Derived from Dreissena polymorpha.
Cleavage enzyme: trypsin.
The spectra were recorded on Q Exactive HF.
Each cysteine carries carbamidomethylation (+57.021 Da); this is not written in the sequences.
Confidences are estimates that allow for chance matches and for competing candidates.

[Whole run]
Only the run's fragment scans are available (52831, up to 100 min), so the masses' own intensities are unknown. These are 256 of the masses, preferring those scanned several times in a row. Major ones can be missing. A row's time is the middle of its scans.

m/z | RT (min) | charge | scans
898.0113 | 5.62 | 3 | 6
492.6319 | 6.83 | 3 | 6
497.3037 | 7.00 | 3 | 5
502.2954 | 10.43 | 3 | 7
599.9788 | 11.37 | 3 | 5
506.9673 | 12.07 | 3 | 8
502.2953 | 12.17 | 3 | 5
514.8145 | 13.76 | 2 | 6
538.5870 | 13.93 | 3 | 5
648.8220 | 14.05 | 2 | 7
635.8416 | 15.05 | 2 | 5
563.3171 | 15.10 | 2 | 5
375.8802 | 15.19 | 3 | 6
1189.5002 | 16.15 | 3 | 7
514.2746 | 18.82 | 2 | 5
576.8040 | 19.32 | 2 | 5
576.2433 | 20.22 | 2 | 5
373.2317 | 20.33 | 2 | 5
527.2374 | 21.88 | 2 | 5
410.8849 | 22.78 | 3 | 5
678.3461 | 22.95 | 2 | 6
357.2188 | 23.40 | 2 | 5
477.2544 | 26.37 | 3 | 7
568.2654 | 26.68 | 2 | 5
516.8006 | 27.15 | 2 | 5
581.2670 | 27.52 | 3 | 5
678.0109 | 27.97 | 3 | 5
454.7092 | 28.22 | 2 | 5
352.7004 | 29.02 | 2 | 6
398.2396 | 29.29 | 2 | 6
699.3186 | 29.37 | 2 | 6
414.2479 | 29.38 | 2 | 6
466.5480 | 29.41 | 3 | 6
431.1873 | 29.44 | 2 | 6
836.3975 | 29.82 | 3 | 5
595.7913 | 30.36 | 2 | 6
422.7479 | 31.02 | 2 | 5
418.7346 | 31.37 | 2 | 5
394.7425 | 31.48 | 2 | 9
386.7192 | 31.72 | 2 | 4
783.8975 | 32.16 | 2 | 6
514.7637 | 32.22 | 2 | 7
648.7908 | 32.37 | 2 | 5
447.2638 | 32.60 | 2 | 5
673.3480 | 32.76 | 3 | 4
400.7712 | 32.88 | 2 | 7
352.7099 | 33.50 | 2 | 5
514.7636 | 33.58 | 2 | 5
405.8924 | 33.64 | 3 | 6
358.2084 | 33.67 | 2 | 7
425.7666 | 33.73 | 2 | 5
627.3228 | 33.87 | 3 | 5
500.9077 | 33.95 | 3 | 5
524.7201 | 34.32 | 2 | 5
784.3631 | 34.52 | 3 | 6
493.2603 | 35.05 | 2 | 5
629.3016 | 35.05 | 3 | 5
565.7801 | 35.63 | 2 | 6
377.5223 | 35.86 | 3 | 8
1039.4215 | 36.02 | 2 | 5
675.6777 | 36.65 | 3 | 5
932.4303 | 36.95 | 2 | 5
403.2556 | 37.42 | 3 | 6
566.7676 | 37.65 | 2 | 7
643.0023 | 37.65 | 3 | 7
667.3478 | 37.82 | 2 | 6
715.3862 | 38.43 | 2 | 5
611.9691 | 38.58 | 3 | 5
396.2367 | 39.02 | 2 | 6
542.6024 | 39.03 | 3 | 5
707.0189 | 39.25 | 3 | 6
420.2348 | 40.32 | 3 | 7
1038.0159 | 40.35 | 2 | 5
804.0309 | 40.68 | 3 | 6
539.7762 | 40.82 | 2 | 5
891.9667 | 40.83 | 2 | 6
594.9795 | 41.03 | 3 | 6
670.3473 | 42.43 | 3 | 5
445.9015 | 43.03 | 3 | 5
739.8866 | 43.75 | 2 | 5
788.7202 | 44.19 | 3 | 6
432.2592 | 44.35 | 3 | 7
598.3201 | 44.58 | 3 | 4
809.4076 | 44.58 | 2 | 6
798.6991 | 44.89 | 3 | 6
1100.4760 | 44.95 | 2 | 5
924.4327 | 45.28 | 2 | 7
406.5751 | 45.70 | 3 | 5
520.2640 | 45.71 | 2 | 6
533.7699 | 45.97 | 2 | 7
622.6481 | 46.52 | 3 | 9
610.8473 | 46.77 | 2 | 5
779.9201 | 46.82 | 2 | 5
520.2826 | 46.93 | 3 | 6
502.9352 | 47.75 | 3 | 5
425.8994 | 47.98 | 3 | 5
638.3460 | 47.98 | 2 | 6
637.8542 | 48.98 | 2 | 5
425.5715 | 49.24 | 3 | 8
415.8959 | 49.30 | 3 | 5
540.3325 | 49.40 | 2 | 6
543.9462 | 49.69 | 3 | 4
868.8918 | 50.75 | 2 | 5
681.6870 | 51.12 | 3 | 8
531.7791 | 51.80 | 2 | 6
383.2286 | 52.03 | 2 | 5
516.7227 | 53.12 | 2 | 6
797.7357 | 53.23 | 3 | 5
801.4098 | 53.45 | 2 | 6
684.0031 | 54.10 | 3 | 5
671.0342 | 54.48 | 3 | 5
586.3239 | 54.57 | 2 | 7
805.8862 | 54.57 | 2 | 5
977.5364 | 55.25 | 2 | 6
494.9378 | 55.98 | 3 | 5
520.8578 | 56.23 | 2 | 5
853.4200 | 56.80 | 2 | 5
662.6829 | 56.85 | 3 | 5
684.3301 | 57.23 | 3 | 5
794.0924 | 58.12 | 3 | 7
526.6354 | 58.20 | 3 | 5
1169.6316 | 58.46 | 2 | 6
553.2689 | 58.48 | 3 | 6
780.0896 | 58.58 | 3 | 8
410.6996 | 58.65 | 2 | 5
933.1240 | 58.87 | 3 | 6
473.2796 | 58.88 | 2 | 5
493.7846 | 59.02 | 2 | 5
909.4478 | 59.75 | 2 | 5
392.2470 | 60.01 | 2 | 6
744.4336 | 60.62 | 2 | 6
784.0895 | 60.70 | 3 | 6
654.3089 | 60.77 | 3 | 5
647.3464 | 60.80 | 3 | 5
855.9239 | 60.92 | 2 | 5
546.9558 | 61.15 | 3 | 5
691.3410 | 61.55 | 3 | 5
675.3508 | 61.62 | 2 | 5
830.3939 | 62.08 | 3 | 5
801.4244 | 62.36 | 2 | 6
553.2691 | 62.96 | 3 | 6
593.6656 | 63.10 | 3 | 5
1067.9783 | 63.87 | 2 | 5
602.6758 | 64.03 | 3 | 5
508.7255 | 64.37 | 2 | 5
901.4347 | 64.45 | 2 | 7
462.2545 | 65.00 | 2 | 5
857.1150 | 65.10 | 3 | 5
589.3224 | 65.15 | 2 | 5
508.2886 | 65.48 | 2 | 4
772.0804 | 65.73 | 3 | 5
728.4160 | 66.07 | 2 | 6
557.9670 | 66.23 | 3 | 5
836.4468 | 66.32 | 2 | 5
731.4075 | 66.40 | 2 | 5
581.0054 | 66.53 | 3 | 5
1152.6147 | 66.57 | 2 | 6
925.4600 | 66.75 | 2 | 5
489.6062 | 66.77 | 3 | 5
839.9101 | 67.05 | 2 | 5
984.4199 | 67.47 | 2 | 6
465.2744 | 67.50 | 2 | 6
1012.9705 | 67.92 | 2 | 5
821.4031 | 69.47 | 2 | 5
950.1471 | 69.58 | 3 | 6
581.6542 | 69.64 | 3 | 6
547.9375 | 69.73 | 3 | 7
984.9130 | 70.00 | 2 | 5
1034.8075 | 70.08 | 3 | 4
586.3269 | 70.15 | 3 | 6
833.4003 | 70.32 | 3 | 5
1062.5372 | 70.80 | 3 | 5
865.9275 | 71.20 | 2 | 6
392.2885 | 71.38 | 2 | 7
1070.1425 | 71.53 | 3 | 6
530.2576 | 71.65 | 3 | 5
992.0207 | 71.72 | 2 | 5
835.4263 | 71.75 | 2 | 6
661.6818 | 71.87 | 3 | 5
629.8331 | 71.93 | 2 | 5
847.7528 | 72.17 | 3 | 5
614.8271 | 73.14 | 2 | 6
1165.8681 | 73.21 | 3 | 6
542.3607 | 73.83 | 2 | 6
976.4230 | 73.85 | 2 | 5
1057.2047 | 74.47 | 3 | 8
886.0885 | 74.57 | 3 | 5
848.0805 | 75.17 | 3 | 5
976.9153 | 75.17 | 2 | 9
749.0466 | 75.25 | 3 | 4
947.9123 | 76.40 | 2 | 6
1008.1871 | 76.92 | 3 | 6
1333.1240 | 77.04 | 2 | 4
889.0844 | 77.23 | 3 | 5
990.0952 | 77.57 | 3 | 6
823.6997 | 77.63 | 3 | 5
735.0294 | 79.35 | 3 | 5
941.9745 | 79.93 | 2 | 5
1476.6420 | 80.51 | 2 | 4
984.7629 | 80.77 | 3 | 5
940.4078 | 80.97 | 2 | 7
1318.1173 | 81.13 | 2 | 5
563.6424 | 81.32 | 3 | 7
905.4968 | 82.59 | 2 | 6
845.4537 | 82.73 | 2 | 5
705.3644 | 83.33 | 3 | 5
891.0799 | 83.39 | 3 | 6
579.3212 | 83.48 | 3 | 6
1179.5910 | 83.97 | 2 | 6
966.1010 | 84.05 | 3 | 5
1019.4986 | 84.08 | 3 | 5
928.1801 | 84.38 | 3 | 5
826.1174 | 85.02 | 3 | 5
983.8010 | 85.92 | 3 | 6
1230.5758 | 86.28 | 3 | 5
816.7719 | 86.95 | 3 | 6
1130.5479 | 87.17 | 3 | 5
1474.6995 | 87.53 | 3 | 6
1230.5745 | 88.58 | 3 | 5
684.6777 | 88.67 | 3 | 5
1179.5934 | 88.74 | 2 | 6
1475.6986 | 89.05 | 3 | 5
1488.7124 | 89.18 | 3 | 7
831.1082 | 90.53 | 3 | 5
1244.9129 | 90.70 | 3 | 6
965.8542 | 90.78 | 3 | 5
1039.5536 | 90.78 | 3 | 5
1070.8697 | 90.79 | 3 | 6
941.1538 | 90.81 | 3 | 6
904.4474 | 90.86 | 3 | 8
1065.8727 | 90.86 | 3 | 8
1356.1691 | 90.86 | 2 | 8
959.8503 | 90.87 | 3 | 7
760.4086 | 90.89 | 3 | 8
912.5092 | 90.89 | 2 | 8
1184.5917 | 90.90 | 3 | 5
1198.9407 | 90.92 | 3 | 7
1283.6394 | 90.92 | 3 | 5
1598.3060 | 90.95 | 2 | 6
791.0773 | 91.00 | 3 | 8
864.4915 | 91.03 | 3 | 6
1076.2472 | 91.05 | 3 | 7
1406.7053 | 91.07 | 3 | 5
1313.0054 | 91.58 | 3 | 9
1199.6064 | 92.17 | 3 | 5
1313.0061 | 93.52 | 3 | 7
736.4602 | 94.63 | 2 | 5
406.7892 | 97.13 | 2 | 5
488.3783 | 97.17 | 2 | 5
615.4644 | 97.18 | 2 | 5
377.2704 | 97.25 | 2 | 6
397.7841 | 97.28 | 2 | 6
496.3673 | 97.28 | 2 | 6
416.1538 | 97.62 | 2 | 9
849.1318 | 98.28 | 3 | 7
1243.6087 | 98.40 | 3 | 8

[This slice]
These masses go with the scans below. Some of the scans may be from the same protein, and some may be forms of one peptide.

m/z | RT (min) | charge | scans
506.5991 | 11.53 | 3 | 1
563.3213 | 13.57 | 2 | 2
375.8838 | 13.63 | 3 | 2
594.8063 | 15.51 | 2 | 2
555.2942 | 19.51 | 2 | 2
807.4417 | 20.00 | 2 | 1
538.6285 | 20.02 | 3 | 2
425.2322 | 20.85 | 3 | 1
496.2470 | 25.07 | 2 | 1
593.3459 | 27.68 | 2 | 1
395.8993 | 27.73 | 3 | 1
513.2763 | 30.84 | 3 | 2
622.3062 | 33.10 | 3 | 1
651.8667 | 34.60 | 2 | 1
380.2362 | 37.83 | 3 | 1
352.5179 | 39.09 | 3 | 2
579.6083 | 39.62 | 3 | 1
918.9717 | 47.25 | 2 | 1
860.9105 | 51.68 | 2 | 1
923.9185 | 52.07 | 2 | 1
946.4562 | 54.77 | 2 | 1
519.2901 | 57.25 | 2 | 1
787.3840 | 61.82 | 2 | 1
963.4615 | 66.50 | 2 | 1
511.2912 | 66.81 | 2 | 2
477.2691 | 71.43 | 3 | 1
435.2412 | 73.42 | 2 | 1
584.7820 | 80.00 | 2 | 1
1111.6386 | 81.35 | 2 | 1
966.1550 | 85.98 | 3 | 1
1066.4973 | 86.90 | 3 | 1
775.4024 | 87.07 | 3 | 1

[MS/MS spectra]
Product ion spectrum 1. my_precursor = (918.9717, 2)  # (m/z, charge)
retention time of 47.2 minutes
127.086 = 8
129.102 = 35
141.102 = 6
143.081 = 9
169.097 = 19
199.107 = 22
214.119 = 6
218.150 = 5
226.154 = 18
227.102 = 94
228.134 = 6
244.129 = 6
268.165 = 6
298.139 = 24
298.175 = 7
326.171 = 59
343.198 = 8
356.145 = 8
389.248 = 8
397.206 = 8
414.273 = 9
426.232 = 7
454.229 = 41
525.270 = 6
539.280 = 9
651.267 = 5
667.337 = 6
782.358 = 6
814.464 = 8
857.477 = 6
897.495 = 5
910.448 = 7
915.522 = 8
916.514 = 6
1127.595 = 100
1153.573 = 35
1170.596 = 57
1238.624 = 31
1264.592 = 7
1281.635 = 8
Top candidate: AAAPEVQPDTPEELK[Carbamyl]AK
Posterior probability: 0.30
Close rivals: n/a
Source protein: maleylacetoacetate isomerase (DPMN_095973, A0A9D4L8X0), if the peptide is right
Identified fragments:
  129.102 y1-H2O
  143.081 b2
  214.119 b3
  218.150 y2
  298.139 APE internal
  326.171 PEV internal
  356.145 PEE internal
  389.248 y3
  397.206 APEV internal
  454.229 PEVQ internal
  539.280 b6
  667.337 b7
  857.477 y7
  910.448 precursor-NH3²⁺
  1153.573 y10-NH3
  1170.596 y10
  1281.635 y11-NH3

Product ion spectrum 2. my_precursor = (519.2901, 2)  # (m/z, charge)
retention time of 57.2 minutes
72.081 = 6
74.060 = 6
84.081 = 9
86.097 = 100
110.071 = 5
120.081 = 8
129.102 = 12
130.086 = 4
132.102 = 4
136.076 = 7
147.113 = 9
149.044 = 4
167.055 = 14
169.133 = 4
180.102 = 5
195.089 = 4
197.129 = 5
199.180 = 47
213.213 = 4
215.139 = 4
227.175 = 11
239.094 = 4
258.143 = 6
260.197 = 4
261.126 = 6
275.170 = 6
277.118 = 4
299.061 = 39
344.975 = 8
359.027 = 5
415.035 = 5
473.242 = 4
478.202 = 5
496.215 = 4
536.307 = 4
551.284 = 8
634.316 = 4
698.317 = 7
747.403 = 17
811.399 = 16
Top candidate: LILM[Oxidation]FEQK
Posterior probability: 0.99
Close rivals: n/a
Source protein: EF-hand domain-containing protein (DPMN_051188, A0A9D4CHF6)
Identified fragments:
  84.081 imm(K-NH3)
  86.097 imm(L/I)
  120.081 imm(F)
  129.102 y1-H2O
  130.086 y1-NH3
  147.113 y1
  199.180 a2
  227.175 b2
  258.143 y2-NH3
  261.126 LM[Oxidation] internal
  275.170 y2
  277.118 FE internal
  551.284 y4
  634.316 y5-CH4SO
  698.317 y5
  747.403 y6-CH4SO
  811.399 y6

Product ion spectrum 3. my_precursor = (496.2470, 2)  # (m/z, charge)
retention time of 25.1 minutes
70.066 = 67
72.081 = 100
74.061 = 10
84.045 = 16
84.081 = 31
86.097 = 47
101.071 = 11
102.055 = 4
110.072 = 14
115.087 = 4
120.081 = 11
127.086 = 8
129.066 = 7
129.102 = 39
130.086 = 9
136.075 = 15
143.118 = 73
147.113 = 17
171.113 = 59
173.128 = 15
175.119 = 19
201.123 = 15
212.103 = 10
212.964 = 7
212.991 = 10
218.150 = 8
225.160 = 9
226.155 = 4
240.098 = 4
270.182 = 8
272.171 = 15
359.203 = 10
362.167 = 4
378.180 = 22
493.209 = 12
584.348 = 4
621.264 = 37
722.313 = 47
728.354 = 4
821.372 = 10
Top candidate: GLVTGADCAK
Posterior probability: 0.99
Close rivals: n/a
Source protein: ELMO domain-containing protein (DPMN_175949, A0A9D4E635)
Identified fragments:
  72.081 imm(V)
  74.061 imm(T)
  84.081 imm(K-NH3)
  86.097 imm(L/I)
  101.071 GA-CO internal
  129.066 GA internal
  129.102 y1-H2O
  130.086 y1-NH3
  143.118 a2
  147.113 y1
  171.113 b2
  201.123 y2-NH3
  218.150 y2
  270.182 b3
  378.180 y3
  493.209 y4
  621.264 y6
  722.313 y7

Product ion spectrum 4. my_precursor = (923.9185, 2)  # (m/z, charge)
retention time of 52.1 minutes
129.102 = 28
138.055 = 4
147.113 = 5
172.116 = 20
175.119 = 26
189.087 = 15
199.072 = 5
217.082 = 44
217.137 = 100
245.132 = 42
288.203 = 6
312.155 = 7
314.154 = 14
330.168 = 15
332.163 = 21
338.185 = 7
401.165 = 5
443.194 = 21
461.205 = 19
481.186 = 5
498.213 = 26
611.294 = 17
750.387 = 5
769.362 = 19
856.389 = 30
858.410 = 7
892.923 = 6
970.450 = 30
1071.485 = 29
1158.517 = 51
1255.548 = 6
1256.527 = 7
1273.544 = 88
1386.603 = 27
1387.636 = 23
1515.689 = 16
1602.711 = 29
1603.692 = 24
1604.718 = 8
Top candidate: MISEIDSTNSGTICYR
Posterior probability: 0.99
Close rivals: n/a
Source protein: EF-hand domain-containing protein (DPMN_051188, A0A9D4CHF6)
Identified fragments:
  175.119 y1
  189.087 ST internal
  199.072 SE-H2O internal
  217.082 SE internal
  217.137 a2
  245.132 b2
  312.155 ISE-H2O internal
  314.154 b3-H2O
  330.168 ISE internal
  332.163 b3
  338.185 y2
  443.194 b4-H2O
  461.205 b4
  481.186 y3-NH3
  498.213 y3
  611.294 y4
  769.362 y6
  856.389 y7
  858.410 y15²⁺
  970.450 y8
  1071.485 y9
  1158.517 y10
  1255.548 y11-H2O
  1256.527 y11-NH3
  1273.544 y11
  1515.689 y13
  1602.711 y14

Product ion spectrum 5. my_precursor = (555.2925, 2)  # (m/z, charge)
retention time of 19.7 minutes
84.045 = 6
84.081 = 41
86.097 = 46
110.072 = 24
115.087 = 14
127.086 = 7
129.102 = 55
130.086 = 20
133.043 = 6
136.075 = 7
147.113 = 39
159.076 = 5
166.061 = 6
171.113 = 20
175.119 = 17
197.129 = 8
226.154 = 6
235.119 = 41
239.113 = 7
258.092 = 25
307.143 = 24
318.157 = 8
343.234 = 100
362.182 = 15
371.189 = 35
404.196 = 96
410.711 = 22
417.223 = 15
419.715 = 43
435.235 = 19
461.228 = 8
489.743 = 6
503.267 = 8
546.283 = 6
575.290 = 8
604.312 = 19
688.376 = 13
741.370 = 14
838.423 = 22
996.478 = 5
Top candidate: IGTPHTVPCK
Posterior probability: 0.99
Close rivals: n/a
Source protein: Small ribosomal subunit protein uS5 (DPMN_029942, A0A9D4RFX4)
Identified fragments:
  84.081 imm(K-NH3)
  86.097 imm(L/I)
  110.072 imm(H)
  129.102 y1-H2O
  130.086 y1-NH3
  133.043 imm(C(cam))
  147.113 y1
  159.076 GT internal
  171.113 b2
  197.129 VP internal
  235.119 PH internal
  239.113 HT internal
  258.092 PC internal
  307.143 y2
  362.182 y6-H2O²⁺
  371.189 y6²⁺
  404.196 y3
  410.711 y7-H2O²⁺
  419.715 y7²⁺
  435.235 PHTV internal
  489.743 y9-H2O²⁺
  503.267 y4
  546.283 precursor-H2O²⁺
  604.312 y5
  688.376 b7-H2O
  741.370 y6
  838.423 y7

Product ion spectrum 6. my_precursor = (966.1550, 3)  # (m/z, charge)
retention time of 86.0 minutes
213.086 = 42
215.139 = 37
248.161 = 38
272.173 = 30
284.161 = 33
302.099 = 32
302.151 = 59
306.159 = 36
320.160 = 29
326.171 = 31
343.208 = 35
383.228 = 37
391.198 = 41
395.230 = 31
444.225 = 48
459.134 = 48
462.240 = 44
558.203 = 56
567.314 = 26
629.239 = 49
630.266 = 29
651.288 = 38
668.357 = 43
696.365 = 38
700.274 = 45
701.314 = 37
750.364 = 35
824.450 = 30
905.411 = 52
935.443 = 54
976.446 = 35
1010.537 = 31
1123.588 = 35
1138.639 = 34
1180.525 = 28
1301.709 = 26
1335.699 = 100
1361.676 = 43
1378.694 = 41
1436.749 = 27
Top candidate: none found

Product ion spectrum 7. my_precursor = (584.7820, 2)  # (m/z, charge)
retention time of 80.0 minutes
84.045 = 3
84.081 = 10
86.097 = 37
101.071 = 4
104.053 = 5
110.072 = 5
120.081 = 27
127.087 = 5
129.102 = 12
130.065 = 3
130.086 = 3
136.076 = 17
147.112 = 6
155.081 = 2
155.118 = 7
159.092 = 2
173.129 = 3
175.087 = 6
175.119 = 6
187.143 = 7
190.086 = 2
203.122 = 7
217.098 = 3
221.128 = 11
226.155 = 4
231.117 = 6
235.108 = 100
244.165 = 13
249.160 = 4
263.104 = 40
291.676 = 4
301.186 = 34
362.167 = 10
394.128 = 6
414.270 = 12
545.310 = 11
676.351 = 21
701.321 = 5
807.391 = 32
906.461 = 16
Top candidate: DFVMMMIGPK
Posterior probability: 0.99
Close rivals: n/a
Source protein: EF-hand domain-containing protein (DPMN_051188, A0A9D4CHF6)
Identified fragments:
  84.081 imm(K-NH3)
  86.097 imm(L/I)
  104.053 imm(M)
  120.081 imm(F)
  127.087 GP-CO internal
  129.102 y1-H2O
  130.086 y1-NH3
  147.112 y1
  155.081 GP internal
  203.122 VM-CO internal
  226.155 y2-H2O
  231.117 VM internal
  235.108 a2
  244.165 y2
  263.104 b2
  301.186 y3
  362.167 b3
  394.128 MMM internal
  414.270 y4
  545.310 y5
  676.351 y6
  807.391 y7
  906.461 y8

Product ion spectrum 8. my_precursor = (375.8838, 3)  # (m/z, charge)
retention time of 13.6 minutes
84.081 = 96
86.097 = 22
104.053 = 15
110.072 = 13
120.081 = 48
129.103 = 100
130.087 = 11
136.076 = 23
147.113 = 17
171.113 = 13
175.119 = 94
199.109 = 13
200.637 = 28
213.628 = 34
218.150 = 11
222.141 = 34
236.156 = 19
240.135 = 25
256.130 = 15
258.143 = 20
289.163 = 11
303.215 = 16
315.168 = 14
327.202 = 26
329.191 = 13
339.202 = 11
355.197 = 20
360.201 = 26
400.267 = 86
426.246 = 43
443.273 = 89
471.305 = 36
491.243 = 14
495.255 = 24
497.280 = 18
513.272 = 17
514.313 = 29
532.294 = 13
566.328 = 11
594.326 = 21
Top candidate: no confident match

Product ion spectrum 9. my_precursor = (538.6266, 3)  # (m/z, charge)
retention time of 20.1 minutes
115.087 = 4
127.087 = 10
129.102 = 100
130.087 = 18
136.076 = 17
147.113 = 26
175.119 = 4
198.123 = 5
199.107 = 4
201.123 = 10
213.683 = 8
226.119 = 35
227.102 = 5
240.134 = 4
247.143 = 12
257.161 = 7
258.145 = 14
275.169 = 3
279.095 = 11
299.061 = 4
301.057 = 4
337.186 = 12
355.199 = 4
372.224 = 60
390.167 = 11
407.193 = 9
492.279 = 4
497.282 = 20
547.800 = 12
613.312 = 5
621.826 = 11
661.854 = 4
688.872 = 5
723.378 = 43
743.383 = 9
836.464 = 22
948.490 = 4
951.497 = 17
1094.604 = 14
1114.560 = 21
Top candidate: KYDLPEKRPDPQK
Posterior probability: 0.99
Close rivals: n/a
Source protein: EF-hand domain-containing protein (DPMN_051188, A0A9D4CHF6)
Identified fragments:
  129.102 y1-H2O
  130.087 y1-NH3
  136.076 imm(Y)
  147.113 y1
  198.123 PQ-CO internal
  199.107 PE-CO internal
  226.119 PQ internal
  227.102 PE internal
  257.161 y2-H2O
  258.145 y2-NH3
  275.169 y2
  279.095 YD internal
  355.199 y3-NH3
  372.224 y3
  390.167 b3-NH3
  407.193 b3
  497.282 KRPD internal
  547.800 y9²⁺
  613.312 b10-NH3²⁺
  621.826 b10²⁺
  661.854 y11²⁺
  723.378 y6-NH3
  743.383 y12²⁺
  1094.604 y9

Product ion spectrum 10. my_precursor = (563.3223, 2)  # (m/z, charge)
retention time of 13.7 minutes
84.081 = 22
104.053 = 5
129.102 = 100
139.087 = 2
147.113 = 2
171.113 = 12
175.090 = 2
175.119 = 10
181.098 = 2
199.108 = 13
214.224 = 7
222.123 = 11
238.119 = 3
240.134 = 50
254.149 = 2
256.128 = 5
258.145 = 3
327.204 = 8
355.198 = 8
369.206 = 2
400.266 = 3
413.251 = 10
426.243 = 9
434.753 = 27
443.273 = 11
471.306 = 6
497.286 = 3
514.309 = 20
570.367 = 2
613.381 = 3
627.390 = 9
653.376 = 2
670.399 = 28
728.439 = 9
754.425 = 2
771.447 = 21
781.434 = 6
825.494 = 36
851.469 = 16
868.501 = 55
Top candidate: EKPTGVAPK[Carbamyl]R
Posterior probability: 0.85
Close rivals: n/a
Source protein: EF-hand domain-containing protein (DPMN_051188, A0A9D4CHF6)
Identified fragments:
  84.081 imm(K-NH3)
  171.113 VA internal
  175.119 y1
  181.098 PT-H2O internal
  199.108 PT internal
  238.119 PTG-H2O internal
  240.134 b2-H2O
  256.128 PTG internal
  258.145 b2
  327.204 a3
  355.198 b3
  426.243 y3-NH3
  434.753 y8²⁺
  443.273 y3
  497.286 y4-NH3
  514.309 y4
  613.381 y5
  653.376 y6-NH3
  670.399 y6
  754.425 y7-NH3
  771.447 y7
  851.469 y8-NH3
  868.501 y8

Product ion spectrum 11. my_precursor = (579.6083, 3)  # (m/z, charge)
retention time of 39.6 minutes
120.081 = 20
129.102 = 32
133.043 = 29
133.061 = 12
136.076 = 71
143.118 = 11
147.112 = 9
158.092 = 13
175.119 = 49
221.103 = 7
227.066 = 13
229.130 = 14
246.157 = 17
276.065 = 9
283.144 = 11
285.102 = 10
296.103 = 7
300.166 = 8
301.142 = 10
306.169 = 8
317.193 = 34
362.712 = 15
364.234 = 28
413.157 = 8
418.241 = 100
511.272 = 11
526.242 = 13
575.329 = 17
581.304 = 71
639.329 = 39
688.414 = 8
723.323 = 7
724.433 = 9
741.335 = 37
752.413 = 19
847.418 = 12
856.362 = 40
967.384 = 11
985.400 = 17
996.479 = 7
Top candidate: LLHM[Oxidation]AGIEDCYTAAR
Posterior probability: 0.99
Close rivals: n/a
Source protein: Small ribosomal subunit protein uS5 (DPMN_029942, A0A9D4RFX4)
Identified fragments:
  133.043 imm(C(cam))
  136.076 imm(Y)
  158.092 y1-NH3
  175.119 y1
  229.130 y2-NH3
  246.157 y2
  276.065 DC internal
  285.102 HM[Oxidation] internal
  300.166 y3-NH3
  317.193 y3
  364.234 b3
  418.241 y4
  511.272 b4
  575.329 b6-CH4SO
  581.304 y5
  639.329 b6
  688.414 b7-CH4SO
  723.323 y6-H2O
  741.335 y6
  752.413 b7
  856.362 y7
  985.400 y8
  996.479 b9

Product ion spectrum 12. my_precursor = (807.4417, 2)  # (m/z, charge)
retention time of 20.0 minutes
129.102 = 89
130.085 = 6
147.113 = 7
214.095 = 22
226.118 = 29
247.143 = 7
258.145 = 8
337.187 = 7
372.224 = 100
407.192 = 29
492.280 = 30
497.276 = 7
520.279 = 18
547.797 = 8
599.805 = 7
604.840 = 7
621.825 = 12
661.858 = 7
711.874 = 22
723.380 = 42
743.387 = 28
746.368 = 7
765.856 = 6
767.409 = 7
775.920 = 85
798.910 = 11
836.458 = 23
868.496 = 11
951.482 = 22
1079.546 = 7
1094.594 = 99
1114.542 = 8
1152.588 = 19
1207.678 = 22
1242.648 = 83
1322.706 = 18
Same neutral mass as scan 9, at another charge and at about the same time. Shared peaks include that scan's b3, b10²⁺, y1, y3, y9, y9²⁺, y11²⁺ and y12²⁺.
Top candidate: KYDLPEKRPDPQK
Posterior probability: 0.90
Close rivals: n/a
Source protein: EF-hand domain-containing protein (DPMN_051188, A0A9D4CHF6)
Identified fragments:
  129.102 y1-H2O
  130.085 y1-NH3
  147.113 y1
  226.118 PQ internal
  258.145 y2-NH3
  372.224 y3
  407.192 b3
  492.280 a4
  520.279 b4
  547.797 y9²⁺
  621.825 b10²⁺
  661.858 y11²⁺
  723.380 y6-NH3
  743.387 y12²⁺
  746.368 b6
  868.496 y7
  1094.594 y9
  1207.678 y10
  1242.648 b10
  1322.706 y11

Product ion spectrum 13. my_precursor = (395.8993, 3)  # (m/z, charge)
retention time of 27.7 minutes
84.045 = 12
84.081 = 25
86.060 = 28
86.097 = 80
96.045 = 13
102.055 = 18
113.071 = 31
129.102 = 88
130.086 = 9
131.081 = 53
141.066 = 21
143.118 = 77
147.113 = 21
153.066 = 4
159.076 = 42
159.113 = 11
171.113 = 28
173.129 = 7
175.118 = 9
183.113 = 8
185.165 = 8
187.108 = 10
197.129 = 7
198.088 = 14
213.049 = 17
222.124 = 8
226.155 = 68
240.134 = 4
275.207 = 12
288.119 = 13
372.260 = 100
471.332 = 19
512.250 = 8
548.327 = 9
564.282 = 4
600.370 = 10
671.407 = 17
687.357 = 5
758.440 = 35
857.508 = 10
Top candidate: GTGIVSAEVPKK
Posterior probability: 0.99
Close rivals: n/a
Source protein: Small ribosomal subunit protein uS5 (DPMN_029942, A0A9D4RFX4)
Identified fragments:
  84.045 imm(E-H2O)
  84.081 imm(K-NH3)
  86.097 imm(L/I)
  102.055 imm(E)
  129.102 y1-H2O
  130.086 y1-NH3
  131.081 a2
  141.066 b2-H2O
  143.118 GI-CO internal
  147.113 y1
  159.076 b2
  159.113 VS-CO internal
  171.113 GI internal
  187.108 VS internal
  197.129 VP internal
  198.088 b3-H2O
  226.155 PK internal
  275.207 y2
  288.119 SAE internal
  372.260 y3
  471.332 y4
  600.370 y5
  671.407 y6
  758.440 y7
  857.508 y8

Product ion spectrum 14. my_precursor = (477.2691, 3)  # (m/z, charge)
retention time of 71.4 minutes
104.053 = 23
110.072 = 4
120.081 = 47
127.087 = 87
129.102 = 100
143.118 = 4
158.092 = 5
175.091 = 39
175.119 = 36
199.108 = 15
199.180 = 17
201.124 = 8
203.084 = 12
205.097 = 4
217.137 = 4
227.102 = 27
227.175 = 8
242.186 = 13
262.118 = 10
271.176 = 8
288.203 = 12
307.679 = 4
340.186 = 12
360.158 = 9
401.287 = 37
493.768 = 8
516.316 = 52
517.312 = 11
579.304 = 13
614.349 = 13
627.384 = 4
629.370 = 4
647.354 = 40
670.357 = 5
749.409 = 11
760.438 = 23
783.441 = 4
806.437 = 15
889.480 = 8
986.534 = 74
Top candidate: AMLKPEIMDLIR
Posterior probability: 0.99
Close rivals: n/a
Source protein: ELMO domain-containing protein (DPMN_175949, A0A9D4E635)
Identified fragments:
  104.053 imm(M)
  158.092 y1-NH3
  175.091 a2
  175.119 y1
  199.108 PE-CO internal
  199.180 LI-CO internal
  203.084 b2
  227.102 PE internal
  227.175 LI internal
  242.186 LK internal
  271.176 y2-NH3
  288.203 y2
  340.186 PEI internal
  360.158 IMD internal
  401.287 y3
  493.768 y8²⁺
  516.316 y4
  647.354 y5
  670.357 b6
  760.438 y6
  783.441 b7
  889.480 y7
  986.534 y8

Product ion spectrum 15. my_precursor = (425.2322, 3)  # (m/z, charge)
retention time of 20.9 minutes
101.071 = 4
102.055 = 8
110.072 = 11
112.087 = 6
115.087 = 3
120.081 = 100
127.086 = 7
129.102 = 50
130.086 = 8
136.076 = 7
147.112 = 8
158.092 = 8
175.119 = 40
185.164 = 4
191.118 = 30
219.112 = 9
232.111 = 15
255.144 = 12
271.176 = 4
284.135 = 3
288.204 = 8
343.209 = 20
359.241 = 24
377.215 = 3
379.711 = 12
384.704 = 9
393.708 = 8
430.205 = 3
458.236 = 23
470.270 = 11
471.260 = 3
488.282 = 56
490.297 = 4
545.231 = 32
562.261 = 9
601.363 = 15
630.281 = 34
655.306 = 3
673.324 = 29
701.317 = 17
Top candidate: GSREDKIEALR
Posterior probability: 0.99
Close rivals: n/a
Source protein: ELMO domain-containing protein (DPMN_175949, A0A9D4E635)
Identified fragments:
  102.055 imm(E)
  112.087 imm(R-NH3)
  158.092 y1-NH3
  175.119 y1
  271.176 y2-NH3
  284.135 b3-NH3
  288.204 y2
  359.241 y3
  377.215 y9³⁺
  384.704 b7-H2O²⁺
  393.708 b7²⁺
  430.205 b4
  458.236 b8²⁺
  470.270 y4-H2O
  471.260 y4-NH3
  488.282 y4
  545.231 b5
  601.363 y5
  655.306 b6-H2O
  673.324 b6

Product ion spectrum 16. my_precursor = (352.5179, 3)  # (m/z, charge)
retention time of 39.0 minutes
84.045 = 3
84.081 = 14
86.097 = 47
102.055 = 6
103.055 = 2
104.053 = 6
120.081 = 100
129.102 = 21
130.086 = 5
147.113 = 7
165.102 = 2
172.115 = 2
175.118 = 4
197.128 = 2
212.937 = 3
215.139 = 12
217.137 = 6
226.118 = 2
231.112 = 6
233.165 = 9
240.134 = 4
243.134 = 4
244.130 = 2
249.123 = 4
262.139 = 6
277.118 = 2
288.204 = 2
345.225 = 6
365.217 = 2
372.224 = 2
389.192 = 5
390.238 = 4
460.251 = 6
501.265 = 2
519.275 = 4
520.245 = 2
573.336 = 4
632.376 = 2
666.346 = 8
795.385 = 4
Top candidate: FLEFEKDK
Posterior probability: 0.99
Close rivals: n/a
Source protein: EF-hand domain-containing protein (DPMN_051188, A0A9D4CHF6)
Identified fragments:
  84.045 imm(E-H2O)
  84.081 imm(K-NH3)
  86.097 imm(L/I)
  102.055 imm(E)
  120.081 imm(F)
  129.102 y1-H2O
  130.086 y1-NH3
  147.113 y1
  215.139 LE-CO internal
  233.165 a2
  243.134 LE internal
  244.130 y2-H2O
  249.123 EF-CO internal
  262.139 y2
  277.118 EF internal
  372.224 y3-H2O
  389.192 b6-NH3²⁺
  390.238 y3
  501.265 y4-H2O
  519.275 y4
  666.346 y5
  795.385 y6

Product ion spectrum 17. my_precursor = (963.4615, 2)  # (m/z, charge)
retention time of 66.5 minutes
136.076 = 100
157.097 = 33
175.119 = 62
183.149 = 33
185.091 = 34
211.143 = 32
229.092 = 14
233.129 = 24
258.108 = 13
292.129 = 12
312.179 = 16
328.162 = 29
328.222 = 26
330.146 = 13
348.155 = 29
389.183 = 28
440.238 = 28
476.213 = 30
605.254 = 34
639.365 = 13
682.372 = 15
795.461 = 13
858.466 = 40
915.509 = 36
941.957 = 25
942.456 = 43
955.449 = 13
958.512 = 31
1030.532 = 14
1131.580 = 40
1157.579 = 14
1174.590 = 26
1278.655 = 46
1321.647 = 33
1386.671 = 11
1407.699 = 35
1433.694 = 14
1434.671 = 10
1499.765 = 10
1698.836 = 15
Top candidate: SPYQEFTDYLAK[Carbamyl]QHR
Posterior probability: 0.70
Close rivals: n/a
Source protein: Small ribosomal subunit protein uS5 (DPMN_029942, A0A9D4RFX4), if the peptide is right
Identified fragments:
  136.076 imm(Y)
  157.097 a2
  175.119 y1
  185.091 b2
  258.108 QE internal
  292.129 YQ internal
  312.179 y2
  330.146 b3-H2O
  348.155 b3
  389.183 PYQ internal
  440.238 y3
  476.213 b4
  605.254 b5
  682.372 y5
  795.461 y6
  958.512 y7
  1157.579 y9-NH3
  1174.590 y9
  1321.647 y10
  1433.694 y11-NH3

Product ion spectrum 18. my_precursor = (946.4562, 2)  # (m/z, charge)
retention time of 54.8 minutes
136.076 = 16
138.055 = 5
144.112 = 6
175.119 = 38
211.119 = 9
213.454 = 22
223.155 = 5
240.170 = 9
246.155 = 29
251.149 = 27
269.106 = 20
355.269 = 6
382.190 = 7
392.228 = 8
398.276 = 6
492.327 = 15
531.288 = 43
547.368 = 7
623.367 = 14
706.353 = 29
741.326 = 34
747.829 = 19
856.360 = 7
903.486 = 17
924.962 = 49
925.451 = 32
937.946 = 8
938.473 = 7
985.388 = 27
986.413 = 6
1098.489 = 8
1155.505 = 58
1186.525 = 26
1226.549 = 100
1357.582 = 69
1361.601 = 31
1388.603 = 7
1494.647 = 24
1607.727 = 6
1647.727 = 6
Compared with scan 11, this peptide measures about 155.09 Da heavier. Shared peaks include scan 11's y1, y2, y6, y7 and y8.
Top candidate: K[Carbamyl]LLHMAGIEDCYTAAR
Posterior probability: 0.75
Close rivals: [Carbamyl]-KLLHMAGIEDCYTAAR (0.15)
These differ only in where the modification sits.
Source protein: Small ribosomal subunit protein uS5 (DPMN_029942, A0A9D4RFX4)
Identified fragments, taking the likeliest candidate:
  136.076 imm(Y)
  144.112 a1
  175.119 y1
  223.155 LH-CO internal
  246.155 y2
  251.149 LH internal
  269.106 HM internal
  382.190 LHM internal
  398.276 b3
  741.326 y6
  747.829 y13²⁺
  856.360 y7
  937.946 precursor-NH3²⁺
  985.388 y8
  1098.489 y9
  1155.505 y10
  1226.549 y11
  1357.582 y12
  1494.647 y13
  1607.727 y14

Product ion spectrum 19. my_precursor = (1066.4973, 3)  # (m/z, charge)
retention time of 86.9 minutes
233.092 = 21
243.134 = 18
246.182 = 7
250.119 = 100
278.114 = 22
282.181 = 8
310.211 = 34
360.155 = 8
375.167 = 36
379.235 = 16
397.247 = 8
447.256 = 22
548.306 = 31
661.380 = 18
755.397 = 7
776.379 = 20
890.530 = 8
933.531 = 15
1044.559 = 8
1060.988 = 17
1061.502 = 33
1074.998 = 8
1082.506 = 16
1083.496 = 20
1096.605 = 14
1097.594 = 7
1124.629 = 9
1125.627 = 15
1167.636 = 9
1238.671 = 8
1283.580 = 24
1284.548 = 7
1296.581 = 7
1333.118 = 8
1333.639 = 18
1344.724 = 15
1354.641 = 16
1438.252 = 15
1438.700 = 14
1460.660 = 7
Top candidate: unassigned

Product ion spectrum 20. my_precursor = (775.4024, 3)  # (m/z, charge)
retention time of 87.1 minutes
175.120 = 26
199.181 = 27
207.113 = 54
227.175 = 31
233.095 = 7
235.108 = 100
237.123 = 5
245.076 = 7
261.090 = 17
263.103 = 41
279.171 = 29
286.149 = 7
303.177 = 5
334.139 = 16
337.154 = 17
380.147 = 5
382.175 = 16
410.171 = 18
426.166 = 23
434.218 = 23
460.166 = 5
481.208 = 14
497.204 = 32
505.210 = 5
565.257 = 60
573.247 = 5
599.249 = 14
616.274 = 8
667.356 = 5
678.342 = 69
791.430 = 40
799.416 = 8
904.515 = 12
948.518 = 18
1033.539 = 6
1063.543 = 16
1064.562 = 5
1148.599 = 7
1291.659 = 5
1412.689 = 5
Top candidate: ILITNEDITYDELLLMMQR
Posterior probability: 0.99
Close rivals: n/a
Source protein: PB1 domain-containing protein (DPMN_051211, A0A9D4CJ14)
Identified fragments:
  175.120 y1
  199.181 a2
  227.175 b2
  245.076 ED internal
  286.149 y2-NH3
  303.177 y2
  380.147 TYD internal
  434.218 y3
  460.166 TNED internal
  565.257 y4
  667.356 b6-NH3
  678.342 y5
  791.430 y6
  799.416 b7
  904.515 y7
  1033.539 y8
  1148.599 y9
  1291.659 b11
  1412.689 y11

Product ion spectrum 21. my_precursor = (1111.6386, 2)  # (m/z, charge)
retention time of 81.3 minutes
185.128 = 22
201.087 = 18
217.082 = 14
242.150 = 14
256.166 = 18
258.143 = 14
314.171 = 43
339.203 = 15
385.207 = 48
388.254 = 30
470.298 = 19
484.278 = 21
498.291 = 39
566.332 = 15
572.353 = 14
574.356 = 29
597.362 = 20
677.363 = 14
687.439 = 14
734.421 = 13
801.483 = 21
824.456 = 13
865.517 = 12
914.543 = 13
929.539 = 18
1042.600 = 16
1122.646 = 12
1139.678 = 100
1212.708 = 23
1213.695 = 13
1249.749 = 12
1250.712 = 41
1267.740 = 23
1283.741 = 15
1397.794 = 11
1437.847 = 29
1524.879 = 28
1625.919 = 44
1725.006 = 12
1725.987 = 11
Top candidate: ALAELVTSGIQPIQNLSVLQK
Posterior probability: 0.99
Close rivals: n/a
Source protein: maleylacetoacetate isomerase (DPMN_095973, A0A9D4L8X0)
Identified fragments:
  185.128 b2
  201.087 AE internal
  242.150 IQ internal
  256.166 b3
  258.143 y2-NH3
  314.171 LAE internal
  339.203 IQP internal
  385.207 b4
  388.254 y3
  470.298 y4-NH3
  498.291 b5
  566.332 PIQNL internal
  574.356 y5
  597.362 b6
  687.439 y6
  801.483 y7
  824.456 b9-H2O
  929.539 y8
  1122.646 y10-NH3
  1139.678 y10
  1250.712 y11-NH3
  1267.740 y11
  1437.847 y13
  1524.879 y14
  1625.919 y15
  1725.006 y16
Apparently also in the isolation window: SEVACDYNAGLQSALAGLINR [z=2] - b2 217.082, y5 572.353, y9 914.543, y10 1042.600, y12 1212.708, y13 1283.741, y14 1397.794

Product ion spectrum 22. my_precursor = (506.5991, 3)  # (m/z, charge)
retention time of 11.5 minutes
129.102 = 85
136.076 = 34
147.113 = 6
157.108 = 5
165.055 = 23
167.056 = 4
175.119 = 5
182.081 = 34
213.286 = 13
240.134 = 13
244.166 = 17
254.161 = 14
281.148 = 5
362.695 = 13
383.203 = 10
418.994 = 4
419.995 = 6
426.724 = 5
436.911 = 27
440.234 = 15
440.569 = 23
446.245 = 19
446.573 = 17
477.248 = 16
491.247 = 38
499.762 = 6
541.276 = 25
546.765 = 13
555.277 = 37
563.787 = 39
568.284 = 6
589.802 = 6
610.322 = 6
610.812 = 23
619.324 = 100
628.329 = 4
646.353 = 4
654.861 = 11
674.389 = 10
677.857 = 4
Top candidate: RPEGQRQEQKVY
Posterior probability: 0.99
Close rivals: n/a
Source protein: Small ribosomal subunit protein uS5 (DPMN_029942, A0A9D4RFX4)
Identified fragments:
  136.076 imm(Y)
  182.081 y1
  254.161 b2
  281.148 y2
  362.695 b6²⁺
  383.203 b3
  426.724 b7²⁺
  491.247 b8²⁺
  546.765 b9-NH3²⁺
  555.277 b9²⁺
  568.284 b5
  610.322 b10-H2O²⁺
  610.812 b10-NH3²⁺
  619.324 b10²⁺

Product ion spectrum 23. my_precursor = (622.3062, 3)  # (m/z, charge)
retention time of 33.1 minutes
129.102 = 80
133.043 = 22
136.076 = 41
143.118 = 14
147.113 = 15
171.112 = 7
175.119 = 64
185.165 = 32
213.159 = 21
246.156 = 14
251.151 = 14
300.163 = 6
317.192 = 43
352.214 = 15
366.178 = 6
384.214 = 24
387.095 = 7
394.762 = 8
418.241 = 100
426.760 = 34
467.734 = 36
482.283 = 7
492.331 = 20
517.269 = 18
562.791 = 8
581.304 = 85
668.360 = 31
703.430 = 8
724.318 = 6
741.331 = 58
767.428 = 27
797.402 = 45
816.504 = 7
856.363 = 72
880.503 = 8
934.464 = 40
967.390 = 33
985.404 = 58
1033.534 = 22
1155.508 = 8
Compared with scan 11, this peptide measures about 128.09 Da heavier. The peaks in common include scan 11's y1, y2, y3, y4, y5, y6, y7 and y8. Moved by the same mass: that scan's b3 to 492.331 (b4 here), b6 to 767.428 (b7 here), b7 to 880.503 (b8 here).
Top candidate: KLLHM[Oxidation]AGIEDCYTAAR
Posterior probability: 0.99
Close rivals: n/a
Source protein: Small ribosomal subunit protein uS5 (DPMN_029942, A0A9D4RFX4)
Identified fragments:
  133.043 imm(C(cam))
  136.076 imm(Y)
  143.118 GI-CO internal
  171.112 GI internal
  175.119 y1
  246.156 y2
  251.151 LH internal
  300.163 y3-NH3
  317.192 y3
  384.214 b7²⁺
  418.241 y4
  492.331 b4
  562.791 b10²⁺
  581.304 y5
  741.331 y6
  767.428 b7
  816.504 b8-CH4SO
  856.363 y7
  880.503 b8
  967.390 y8-H2O
  985.404 y8
  1155.508 y10

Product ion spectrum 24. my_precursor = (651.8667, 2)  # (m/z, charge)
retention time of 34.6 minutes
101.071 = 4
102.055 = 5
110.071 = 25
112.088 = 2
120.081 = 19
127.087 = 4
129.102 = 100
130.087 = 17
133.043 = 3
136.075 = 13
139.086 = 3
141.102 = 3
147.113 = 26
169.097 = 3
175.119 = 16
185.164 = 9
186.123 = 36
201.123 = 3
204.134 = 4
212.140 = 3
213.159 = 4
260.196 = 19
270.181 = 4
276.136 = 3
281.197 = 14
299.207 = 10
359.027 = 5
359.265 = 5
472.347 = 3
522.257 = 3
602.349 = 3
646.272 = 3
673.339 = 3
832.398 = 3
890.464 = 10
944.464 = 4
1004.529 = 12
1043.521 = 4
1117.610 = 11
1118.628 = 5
Top candidate: GKLNSTDDIVIK
Posterior probability: 0.99
Close rivals: n/a
Source protein: PB1 domain-containing protein (DPMN_051211, A0A9D4CJ14)
Identified fragments:
  129.102 y1-H2O
  130.087 y1-NH3
  147.113 y1
  169.097 b2-NH3
  186.123 b2
  260.196 y2
  281.197 b3-H2O
  299.207 b3
  359.265 y3
  472.347 y4
  944.464 b9
  1004.529 y9
  1043.521 b10
  1117.610 y10

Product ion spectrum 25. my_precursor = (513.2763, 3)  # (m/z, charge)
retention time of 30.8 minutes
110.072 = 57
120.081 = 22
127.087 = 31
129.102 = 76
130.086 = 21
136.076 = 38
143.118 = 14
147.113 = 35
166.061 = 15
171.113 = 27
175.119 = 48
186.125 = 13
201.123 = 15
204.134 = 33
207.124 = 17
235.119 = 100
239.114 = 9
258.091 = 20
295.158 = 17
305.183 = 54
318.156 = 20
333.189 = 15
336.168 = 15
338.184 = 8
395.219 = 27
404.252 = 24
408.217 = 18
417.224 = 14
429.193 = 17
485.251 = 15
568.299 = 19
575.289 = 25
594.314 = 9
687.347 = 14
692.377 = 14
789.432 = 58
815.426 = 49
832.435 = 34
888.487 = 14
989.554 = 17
Top candidate: unassigned

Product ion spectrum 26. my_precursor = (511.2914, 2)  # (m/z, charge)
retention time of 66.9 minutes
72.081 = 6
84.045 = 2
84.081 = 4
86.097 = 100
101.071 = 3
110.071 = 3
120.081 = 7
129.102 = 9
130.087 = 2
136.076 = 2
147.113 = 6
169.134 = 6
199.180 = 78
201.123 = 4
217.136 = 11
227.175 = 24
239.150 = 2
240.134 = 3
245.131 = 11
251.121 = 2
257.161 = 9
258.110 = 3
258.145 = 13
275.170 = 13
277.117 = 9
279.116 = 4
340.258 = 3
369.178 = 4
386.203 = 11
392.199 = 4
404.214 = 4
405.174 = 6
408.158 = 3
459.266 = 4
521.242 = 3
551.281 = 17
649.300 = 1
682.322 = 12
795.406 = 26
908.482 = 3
Compared with scan 2, this peptide measures about 16.00 Da lighter. The peaks in common include scan 2's b2, y1, y2 and y4. Shifted by that mass: that scan's y5 to 682.322, y6 to 795.406.
Top candidate: LILMFEQK
Posterior probability: 0.99
Close rivals: n/a
Source protein: EF-hand domain-containing protein (DPMN_051188, A0A9D4CHF6)
Identified fragments:
  84.045 imm(E-H2O)
  84.081 imm(K-NH3)
  86.097 imm(L/I)
  101.071 imm(Q)
  120.081 imm(F)
  129.102 y1-H2O
  130.087 y1-NH3
  147.113 y1
  199.180 a2
  217.136 LM-CO internal
  227.175 b2
  245.131 LM internal
  251.121 MF-CO internal
  257.161 y2-H2O
  258.110 EQ internal
  258.145 y2-NH3
  275.170 y2
  277.117 FE internal
  279.116 MF internal
  340.258 b3
  386.203 y3-H2O
  392.199 LMF internal
  404.214 y3
  405.174 FEQ internal
  408.158 MFE internal
  521.242 LMFE internal
  551.281 y4
  682.322 y5
  795.406 y6
  908.482 y7

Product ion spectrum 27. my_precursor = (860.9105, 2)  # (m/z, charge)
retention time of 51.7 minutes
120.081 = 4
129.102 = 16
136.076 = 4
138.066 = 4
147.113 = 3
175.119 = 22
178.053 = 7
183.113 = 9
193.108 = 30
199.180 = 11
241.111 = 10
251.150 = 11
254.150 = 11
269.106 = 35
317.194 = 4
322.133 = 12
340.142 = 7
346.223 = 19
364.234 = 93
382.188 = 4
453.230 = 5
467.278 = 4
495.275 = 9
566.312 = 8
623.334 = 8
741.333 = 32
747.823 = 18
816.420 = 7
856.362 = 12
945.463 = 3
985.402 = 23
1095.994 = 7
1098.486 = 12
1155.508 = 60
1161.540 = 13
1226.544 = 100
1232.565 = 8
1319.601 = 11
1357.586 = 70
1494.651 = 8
Against scan 11, this peptide measures about 16.00 Da lighter. Recurring here: scan 11's b3, y1, y3, y6, y7 and y8. Shifted by that mass: scan 11's b4 to 495.275, b6 to 623.334.
Top candidate: LLHMAGIEDCYTAAR
Posterior probability: 0.99
Close rivals: n/a
Source protein: Small ribosomal subunit protein uS5 (DPMN_029942, A0A9D4RFX4)
Identified fragments:
  136.076 imm(Y)
  175.119 y1
  199.180 a2
  241.111 HM-CO internal
  251.150 LH internal
  269.106 HM internal
  317.194 y3
  340.142 HMA internal
  346.223 b3-H2O
  364.234 b3
  382.188 LHM internal
  453.230 LHMA internal
  467.278 a4
  495.275 b4
  566.312 b5
  623.334 b6
  741.333 y6
  747.823 y13²⁺
  856.362 y7
  985.402 y8
  1098.486 y9
  1155.508 y10
  1226.544 y11
  1357.586 y12
  1494.651 y13

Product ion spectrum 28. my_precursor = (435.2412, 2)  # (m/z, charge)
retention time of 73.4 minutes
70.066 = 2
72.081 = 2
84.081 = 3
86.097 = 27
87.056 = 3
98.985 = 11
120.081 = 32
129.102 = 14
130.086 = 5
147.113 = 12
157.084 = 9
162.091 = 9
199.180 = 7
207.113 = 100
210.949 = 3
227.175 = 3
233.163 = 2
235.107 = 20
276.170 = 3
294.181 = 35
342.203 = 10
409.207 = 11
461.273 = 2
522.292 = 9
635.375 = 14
Top candidate: SFLLDFK
Posterior probability: 0.99
Close rivals: n/a
Source protein: Uncharacterized protein (DPMN_030478, A0A9D4M0G4)
Identified fragments:
  84.081 imm(K-NH3)
  86.097 imm(L/I)
  120.081 imm(F)
  129.102 y1-H2O
  130.086 y1-NH3
  147.113 y1
  199.180 LL-CO internal
  207.113 a2
  227.175 LL internal
  235.107 b2
  276.170 y2-H2O
  294.181 y2
  342.203 LLD internal
  409.207 y3
  461.273 b4
  522.292 y4
  635.375 y5

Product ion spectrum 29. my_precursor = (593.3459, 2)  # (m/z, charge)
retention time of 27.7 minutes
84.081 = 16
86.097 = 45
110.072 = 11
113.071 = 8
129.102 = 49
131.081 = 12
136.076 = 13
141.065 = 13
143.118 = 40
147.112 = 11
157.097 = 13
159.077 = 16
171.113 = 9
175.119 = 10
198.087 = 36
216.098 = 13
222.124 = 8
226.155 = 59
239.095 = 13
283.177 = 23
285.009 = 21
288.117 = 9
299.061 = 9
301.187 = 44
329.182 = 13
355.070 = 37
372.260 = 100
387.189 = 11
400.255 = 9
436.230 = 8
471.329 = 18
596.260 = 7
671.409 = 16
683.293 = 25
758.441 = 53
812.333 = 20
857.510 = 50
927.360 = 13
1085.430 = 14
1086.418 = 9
Same neutral mass as scan 13, in a different charge state and at about the same time. Shared peaks include that scan's b2, y1, y3, y4, y6, y7 and y8.
Top candidate: GTGIVSAEVPKK
Posterior probability: 0.99
Close rivals: n/a
Source protein: Small ribosomal subunit protein uS5 (DPMN_029942, A0A9D4RFX4)
Identified fragments:
  84.081 imm(K-NH3)
  86.097 imm(L/I)
  129.102 y1-H2O
  131.081 a2
  141.065 b2-H2O
  143.118 GI-CO internal
  147.112 y1
  159.077 b2
  171.113 GI internal
  198.087 b3-H2O
  216.098 b3
  226.155 PK internal
  288.117 SAE internal
  301.187 a4
  329.182 b4
  372.260 y3
  387.189 VSAE internal
  471.329 y4
  671.409 y6
  758.441 y7
  857.510 y8
Apparently also in the isolation window: VGTDESCFNR [z=2] - b2 157.097, y1 175.119, y3 436.230, y4 596.260, y5 683.293, y6 812.333, y7 927.360, y9 1085.430

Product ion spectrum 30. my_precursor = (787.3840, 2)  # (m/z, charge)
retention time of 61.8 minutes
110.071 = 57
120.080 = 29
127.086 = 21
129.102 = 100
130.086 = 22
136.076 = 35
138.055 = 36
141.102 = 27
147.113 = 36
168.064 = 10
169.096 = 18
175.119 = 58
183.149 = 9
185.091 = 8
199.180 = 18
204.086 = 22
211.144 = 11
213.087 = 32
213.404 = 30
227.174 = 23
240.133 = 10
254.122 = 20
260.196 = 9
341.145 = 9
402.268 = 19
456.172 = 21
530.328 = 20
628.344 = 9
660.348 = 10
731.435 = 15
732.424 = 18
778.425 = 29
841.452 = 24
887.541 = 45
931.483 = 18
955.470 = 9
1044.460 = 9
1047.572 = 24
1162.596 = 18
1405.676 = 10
Top candidate: APDQDCPFIQAAIK
Posterior probability: 0.90
Close rivals: n/a
Source protein: ELMO domain-containing protein (DPMN_175949, A0A9D4E635)
Identified fragments:
  120.080 imm(F)
  129.102 y1-H2O
  130.086 y1-NH3
  141.102 a2
  147.113 y1
  169.096 b2
  260.196 y2
  341.145 PDQ internal
  402.268 y4
  456.172 PDQD internal
  530.328 y5
  628.344 PFIQAA internal
  887.541 y8
  1044.460 b9
  1047.572 y9
  1162.596 y10
  1405.676 y12

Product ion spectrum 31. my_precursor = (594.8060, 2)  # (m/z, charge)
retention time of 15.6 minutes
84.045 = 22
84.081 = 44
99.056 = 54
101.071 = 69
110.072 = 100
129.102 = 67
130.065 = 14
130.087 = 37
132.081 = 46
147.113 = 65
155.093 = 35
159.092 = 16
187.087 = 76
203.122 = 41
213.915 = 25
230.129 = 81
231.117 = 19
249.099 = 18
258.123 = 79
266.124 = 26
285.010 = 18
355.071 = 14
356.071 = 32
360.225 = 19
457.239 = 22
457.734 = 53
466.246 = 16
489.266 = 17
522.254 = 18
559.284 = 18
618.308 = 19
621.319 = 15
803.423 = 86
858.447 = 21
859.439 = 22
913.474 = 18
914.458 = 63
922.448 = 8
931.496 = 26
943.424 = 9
Top candidate: MVVTHVSNSSK
Posterior probability: 0.99
Close rivals: n/a
Source protein: ELMO domain-containing protein (DPMN_175949, A0A9D4E635)
Identified fragments:
  84.081 imm(K-NH3)
  110.072 imm(H)
  129.102 y1-H2O
  130.087 y1-NH3
  147.113 y1
  203.122 a2
  231.117 b2
  522.254 y5
  621.319 y6
  859.439 y8

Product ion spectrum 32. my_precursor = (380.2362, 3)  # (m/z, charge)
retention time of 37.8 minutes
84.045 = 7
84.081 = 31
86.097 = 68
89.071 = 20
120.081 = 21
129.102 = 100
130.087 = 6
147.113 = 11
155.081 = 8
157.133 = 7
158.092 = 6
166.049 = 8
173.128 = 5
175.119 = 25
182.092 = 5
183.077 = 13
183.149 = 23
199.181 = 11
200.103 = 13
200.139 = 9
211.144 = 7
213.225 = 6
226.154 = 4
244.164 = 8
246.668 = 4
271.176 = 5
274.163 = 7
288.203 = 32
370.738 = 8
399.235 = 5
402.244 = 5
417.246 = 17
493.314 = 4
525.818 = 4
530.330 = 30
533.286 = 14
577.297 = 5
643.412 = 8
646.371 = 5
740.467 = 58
Top candidate: AQAKPILELR
Posterior probability: 0.99
Close rivals: n/a
Source protein: ELMO domain-containing protein (DPMN_175949, A0A9D4E635)
Identified fragments:
  84.045 imm(E-H2O)
  84.081 imm(K-NH3)
  86.097 imm(L/I)
  158.092 y1-NH3
  175.119 y1
  182.092 b2-H2O
  183.077 b2-NH3
  183.149 PI-CO internal
  200.103 b2
  200.139 AK internal
  211.144 PI internal
  226.154 KP internal
  271.176 y2-NH3
  288.203 y2
  370.738 y6²⁺
  399.235 b4
  417.246 y3
  525.818 y9-NH3²⁺
  530.330 y4
  643.412 y5
  740.467 y6

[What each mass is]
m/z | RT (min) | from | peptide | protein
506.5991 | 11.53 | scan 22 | RPEGQRQEQKVY | Small ribosomal subunit protein uS5 (A0A9D4RFX4)
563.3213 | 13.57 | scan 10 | EKPTGVAPK[Carbamyl]R | EF-hand domain-containing protein (A0A9D4CHF6)
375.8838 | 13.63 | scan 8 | not assigned | -
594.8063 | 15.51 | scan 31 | MVVTHVSNSSK | ELMO domain-containing protein (A0A9D4E635)
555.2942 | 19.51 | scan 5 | IGTPHTVPCK | Small ribosomal subunit protein uS5 (A0A9D4RFX4)
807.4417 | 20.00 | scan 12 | KYDLPEKRPDPQK | EF-hand domain-containing protein (A0A9D4CHF6)
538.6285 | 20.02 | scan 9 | KYDLPEKRPDPQK | EF-hand domain-containing protein (A0A9D4CHF6)
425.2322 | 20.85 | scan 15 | GSREDKIEALR | ELMO domain-containing protein (A0A9D4E635)
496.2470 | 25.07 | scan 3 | GLVTGADCAK | ELMO domain-containing protein (A0A9D4E635)
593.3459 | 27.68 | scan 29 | GTGIVSAEVPKK | Small ribosomal subunit protein uS5 (A0A9D4RFX4)
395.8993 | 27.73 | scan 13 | GTGIVSAEVPKK | Small ribosomal subunit protein uS5 (A0A9D4RFX4)
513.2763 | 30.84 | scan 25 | not assigned | -
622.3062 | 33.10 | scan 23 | KLLHM[Oxidation]AGIEDCYTAAR | Small ribosomal subunit protein uS5 (A0A9D4RFX4)
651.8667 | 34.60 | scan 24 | GKLNSTDDIVIK | PB1 domain-containing protein (A0A9D4CJ14)
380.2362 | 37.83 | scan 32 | AQAKPILELR | ELMO domain-containing protein (A0A9D4E635)
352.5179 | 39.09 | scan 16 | FLEFEKDK | EF-hand domain-containing protein (A0A9D4CHF6)
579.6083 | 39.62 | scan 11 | LLHM[Oxidation]AGIEDCYTAAR | Small ribosomal subunit protein uS5 (A0A9D4RFX4)
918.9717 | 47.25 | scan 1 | AAAPEVQPDTPEELK[Carbamyl]AK (only a guess) | maleylacetoacetate isomerase (A0A9D4L8X0), if the peptide is right
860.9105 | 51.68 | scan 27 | LLHMAGIEDCYTAAR | Small ribosomal subunit protein uS5 (A0A9D4RFX4)
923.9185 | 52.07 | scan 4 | MISEIDSTNSGTICYR | EF-hand domain-containing protein (A0A9D4CHF6)
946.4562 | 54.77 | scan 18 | K[Carbamyl]LLHMAGIEDCYTAAR (site uncertain) | Small ribosomal subunit protein uS5 (A0A9D4RFX4)
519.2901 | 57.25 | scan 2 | LILM[Oxidation]FEQK | EF-hand domain-containing protein (A0A9D4CHF6)
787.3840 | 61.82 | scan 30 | APDQDCPFIQAAIK | ELMO domain-containing protein (A0A9D4E635)
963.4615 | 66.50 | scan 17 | SPYQEFTDYLAK[Carbamyl]QHR (uncertain) | Small ribosomal subunit protein uS5 (A0A9D4RFX4), if the peptide is right
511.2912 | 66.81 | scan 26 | LILMFEQK | EF-hand domain-containing protein (A0A9D4CHF6)
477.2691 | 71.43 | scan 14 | AMLKPEIMDLIR | ELMO domain-containing protein (A0A9D4E635)
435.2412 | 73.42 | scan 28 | SFLLDFK | Uncharacterized protein (A0A9D4M0G4)
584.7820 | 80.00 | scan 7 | DFVMMMIGPK | EF-hand domain-containing protein (A0A9D4CHF6)
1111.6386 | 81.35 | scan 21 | ALAELVTSGIQPIQNLSVLQK | maleylacetoacetate isomerase (A0A9D4L8X0)
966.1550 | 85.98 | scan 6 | not assigned | -
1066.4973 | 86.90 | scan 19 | not assigned | -
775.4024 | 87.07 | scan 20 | ILITNEDITYDELLLMMQR | PB1 domain-containing protein (A0A9D4CJ14)

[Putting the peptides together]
- Scans 2, 4, 7, 9, 10, 12, 16 and 26: 6 peptides of EF-hand domain-containing protein (DPMN_051188, A0A9D4CHF6). These scans cover residues 31-43, 85-92, 120-145, 151-158 and 163-172 of its 178 residues.
- Scans 3, 14, 15, 30, 31 and 32: 6 peptides of ELMO domain-containing protein (DPMN_175949, A0A9D4E635). These scans cover residues 88-98, 121-131, 391-404, 517-538 and 604-613 of its 667 residues.
- Scans 5, 11, 13, 18, 22, 23, 27 and 29: 5 peptides of Small ribosomal subunit protein uS5 (DPMN_029942, A0A9D4RFX4). These scans cover residues 171-180, 198-224 and 276-287 of its 287 residues. Scan 17 may belong here too.
- Scans 20 and 24: 2 peptides of PB1 domain-containing protein (DPMN_051211, A0A9D4CJ14). These scans cover residues 25-43 and 47-58 of its 487 residues.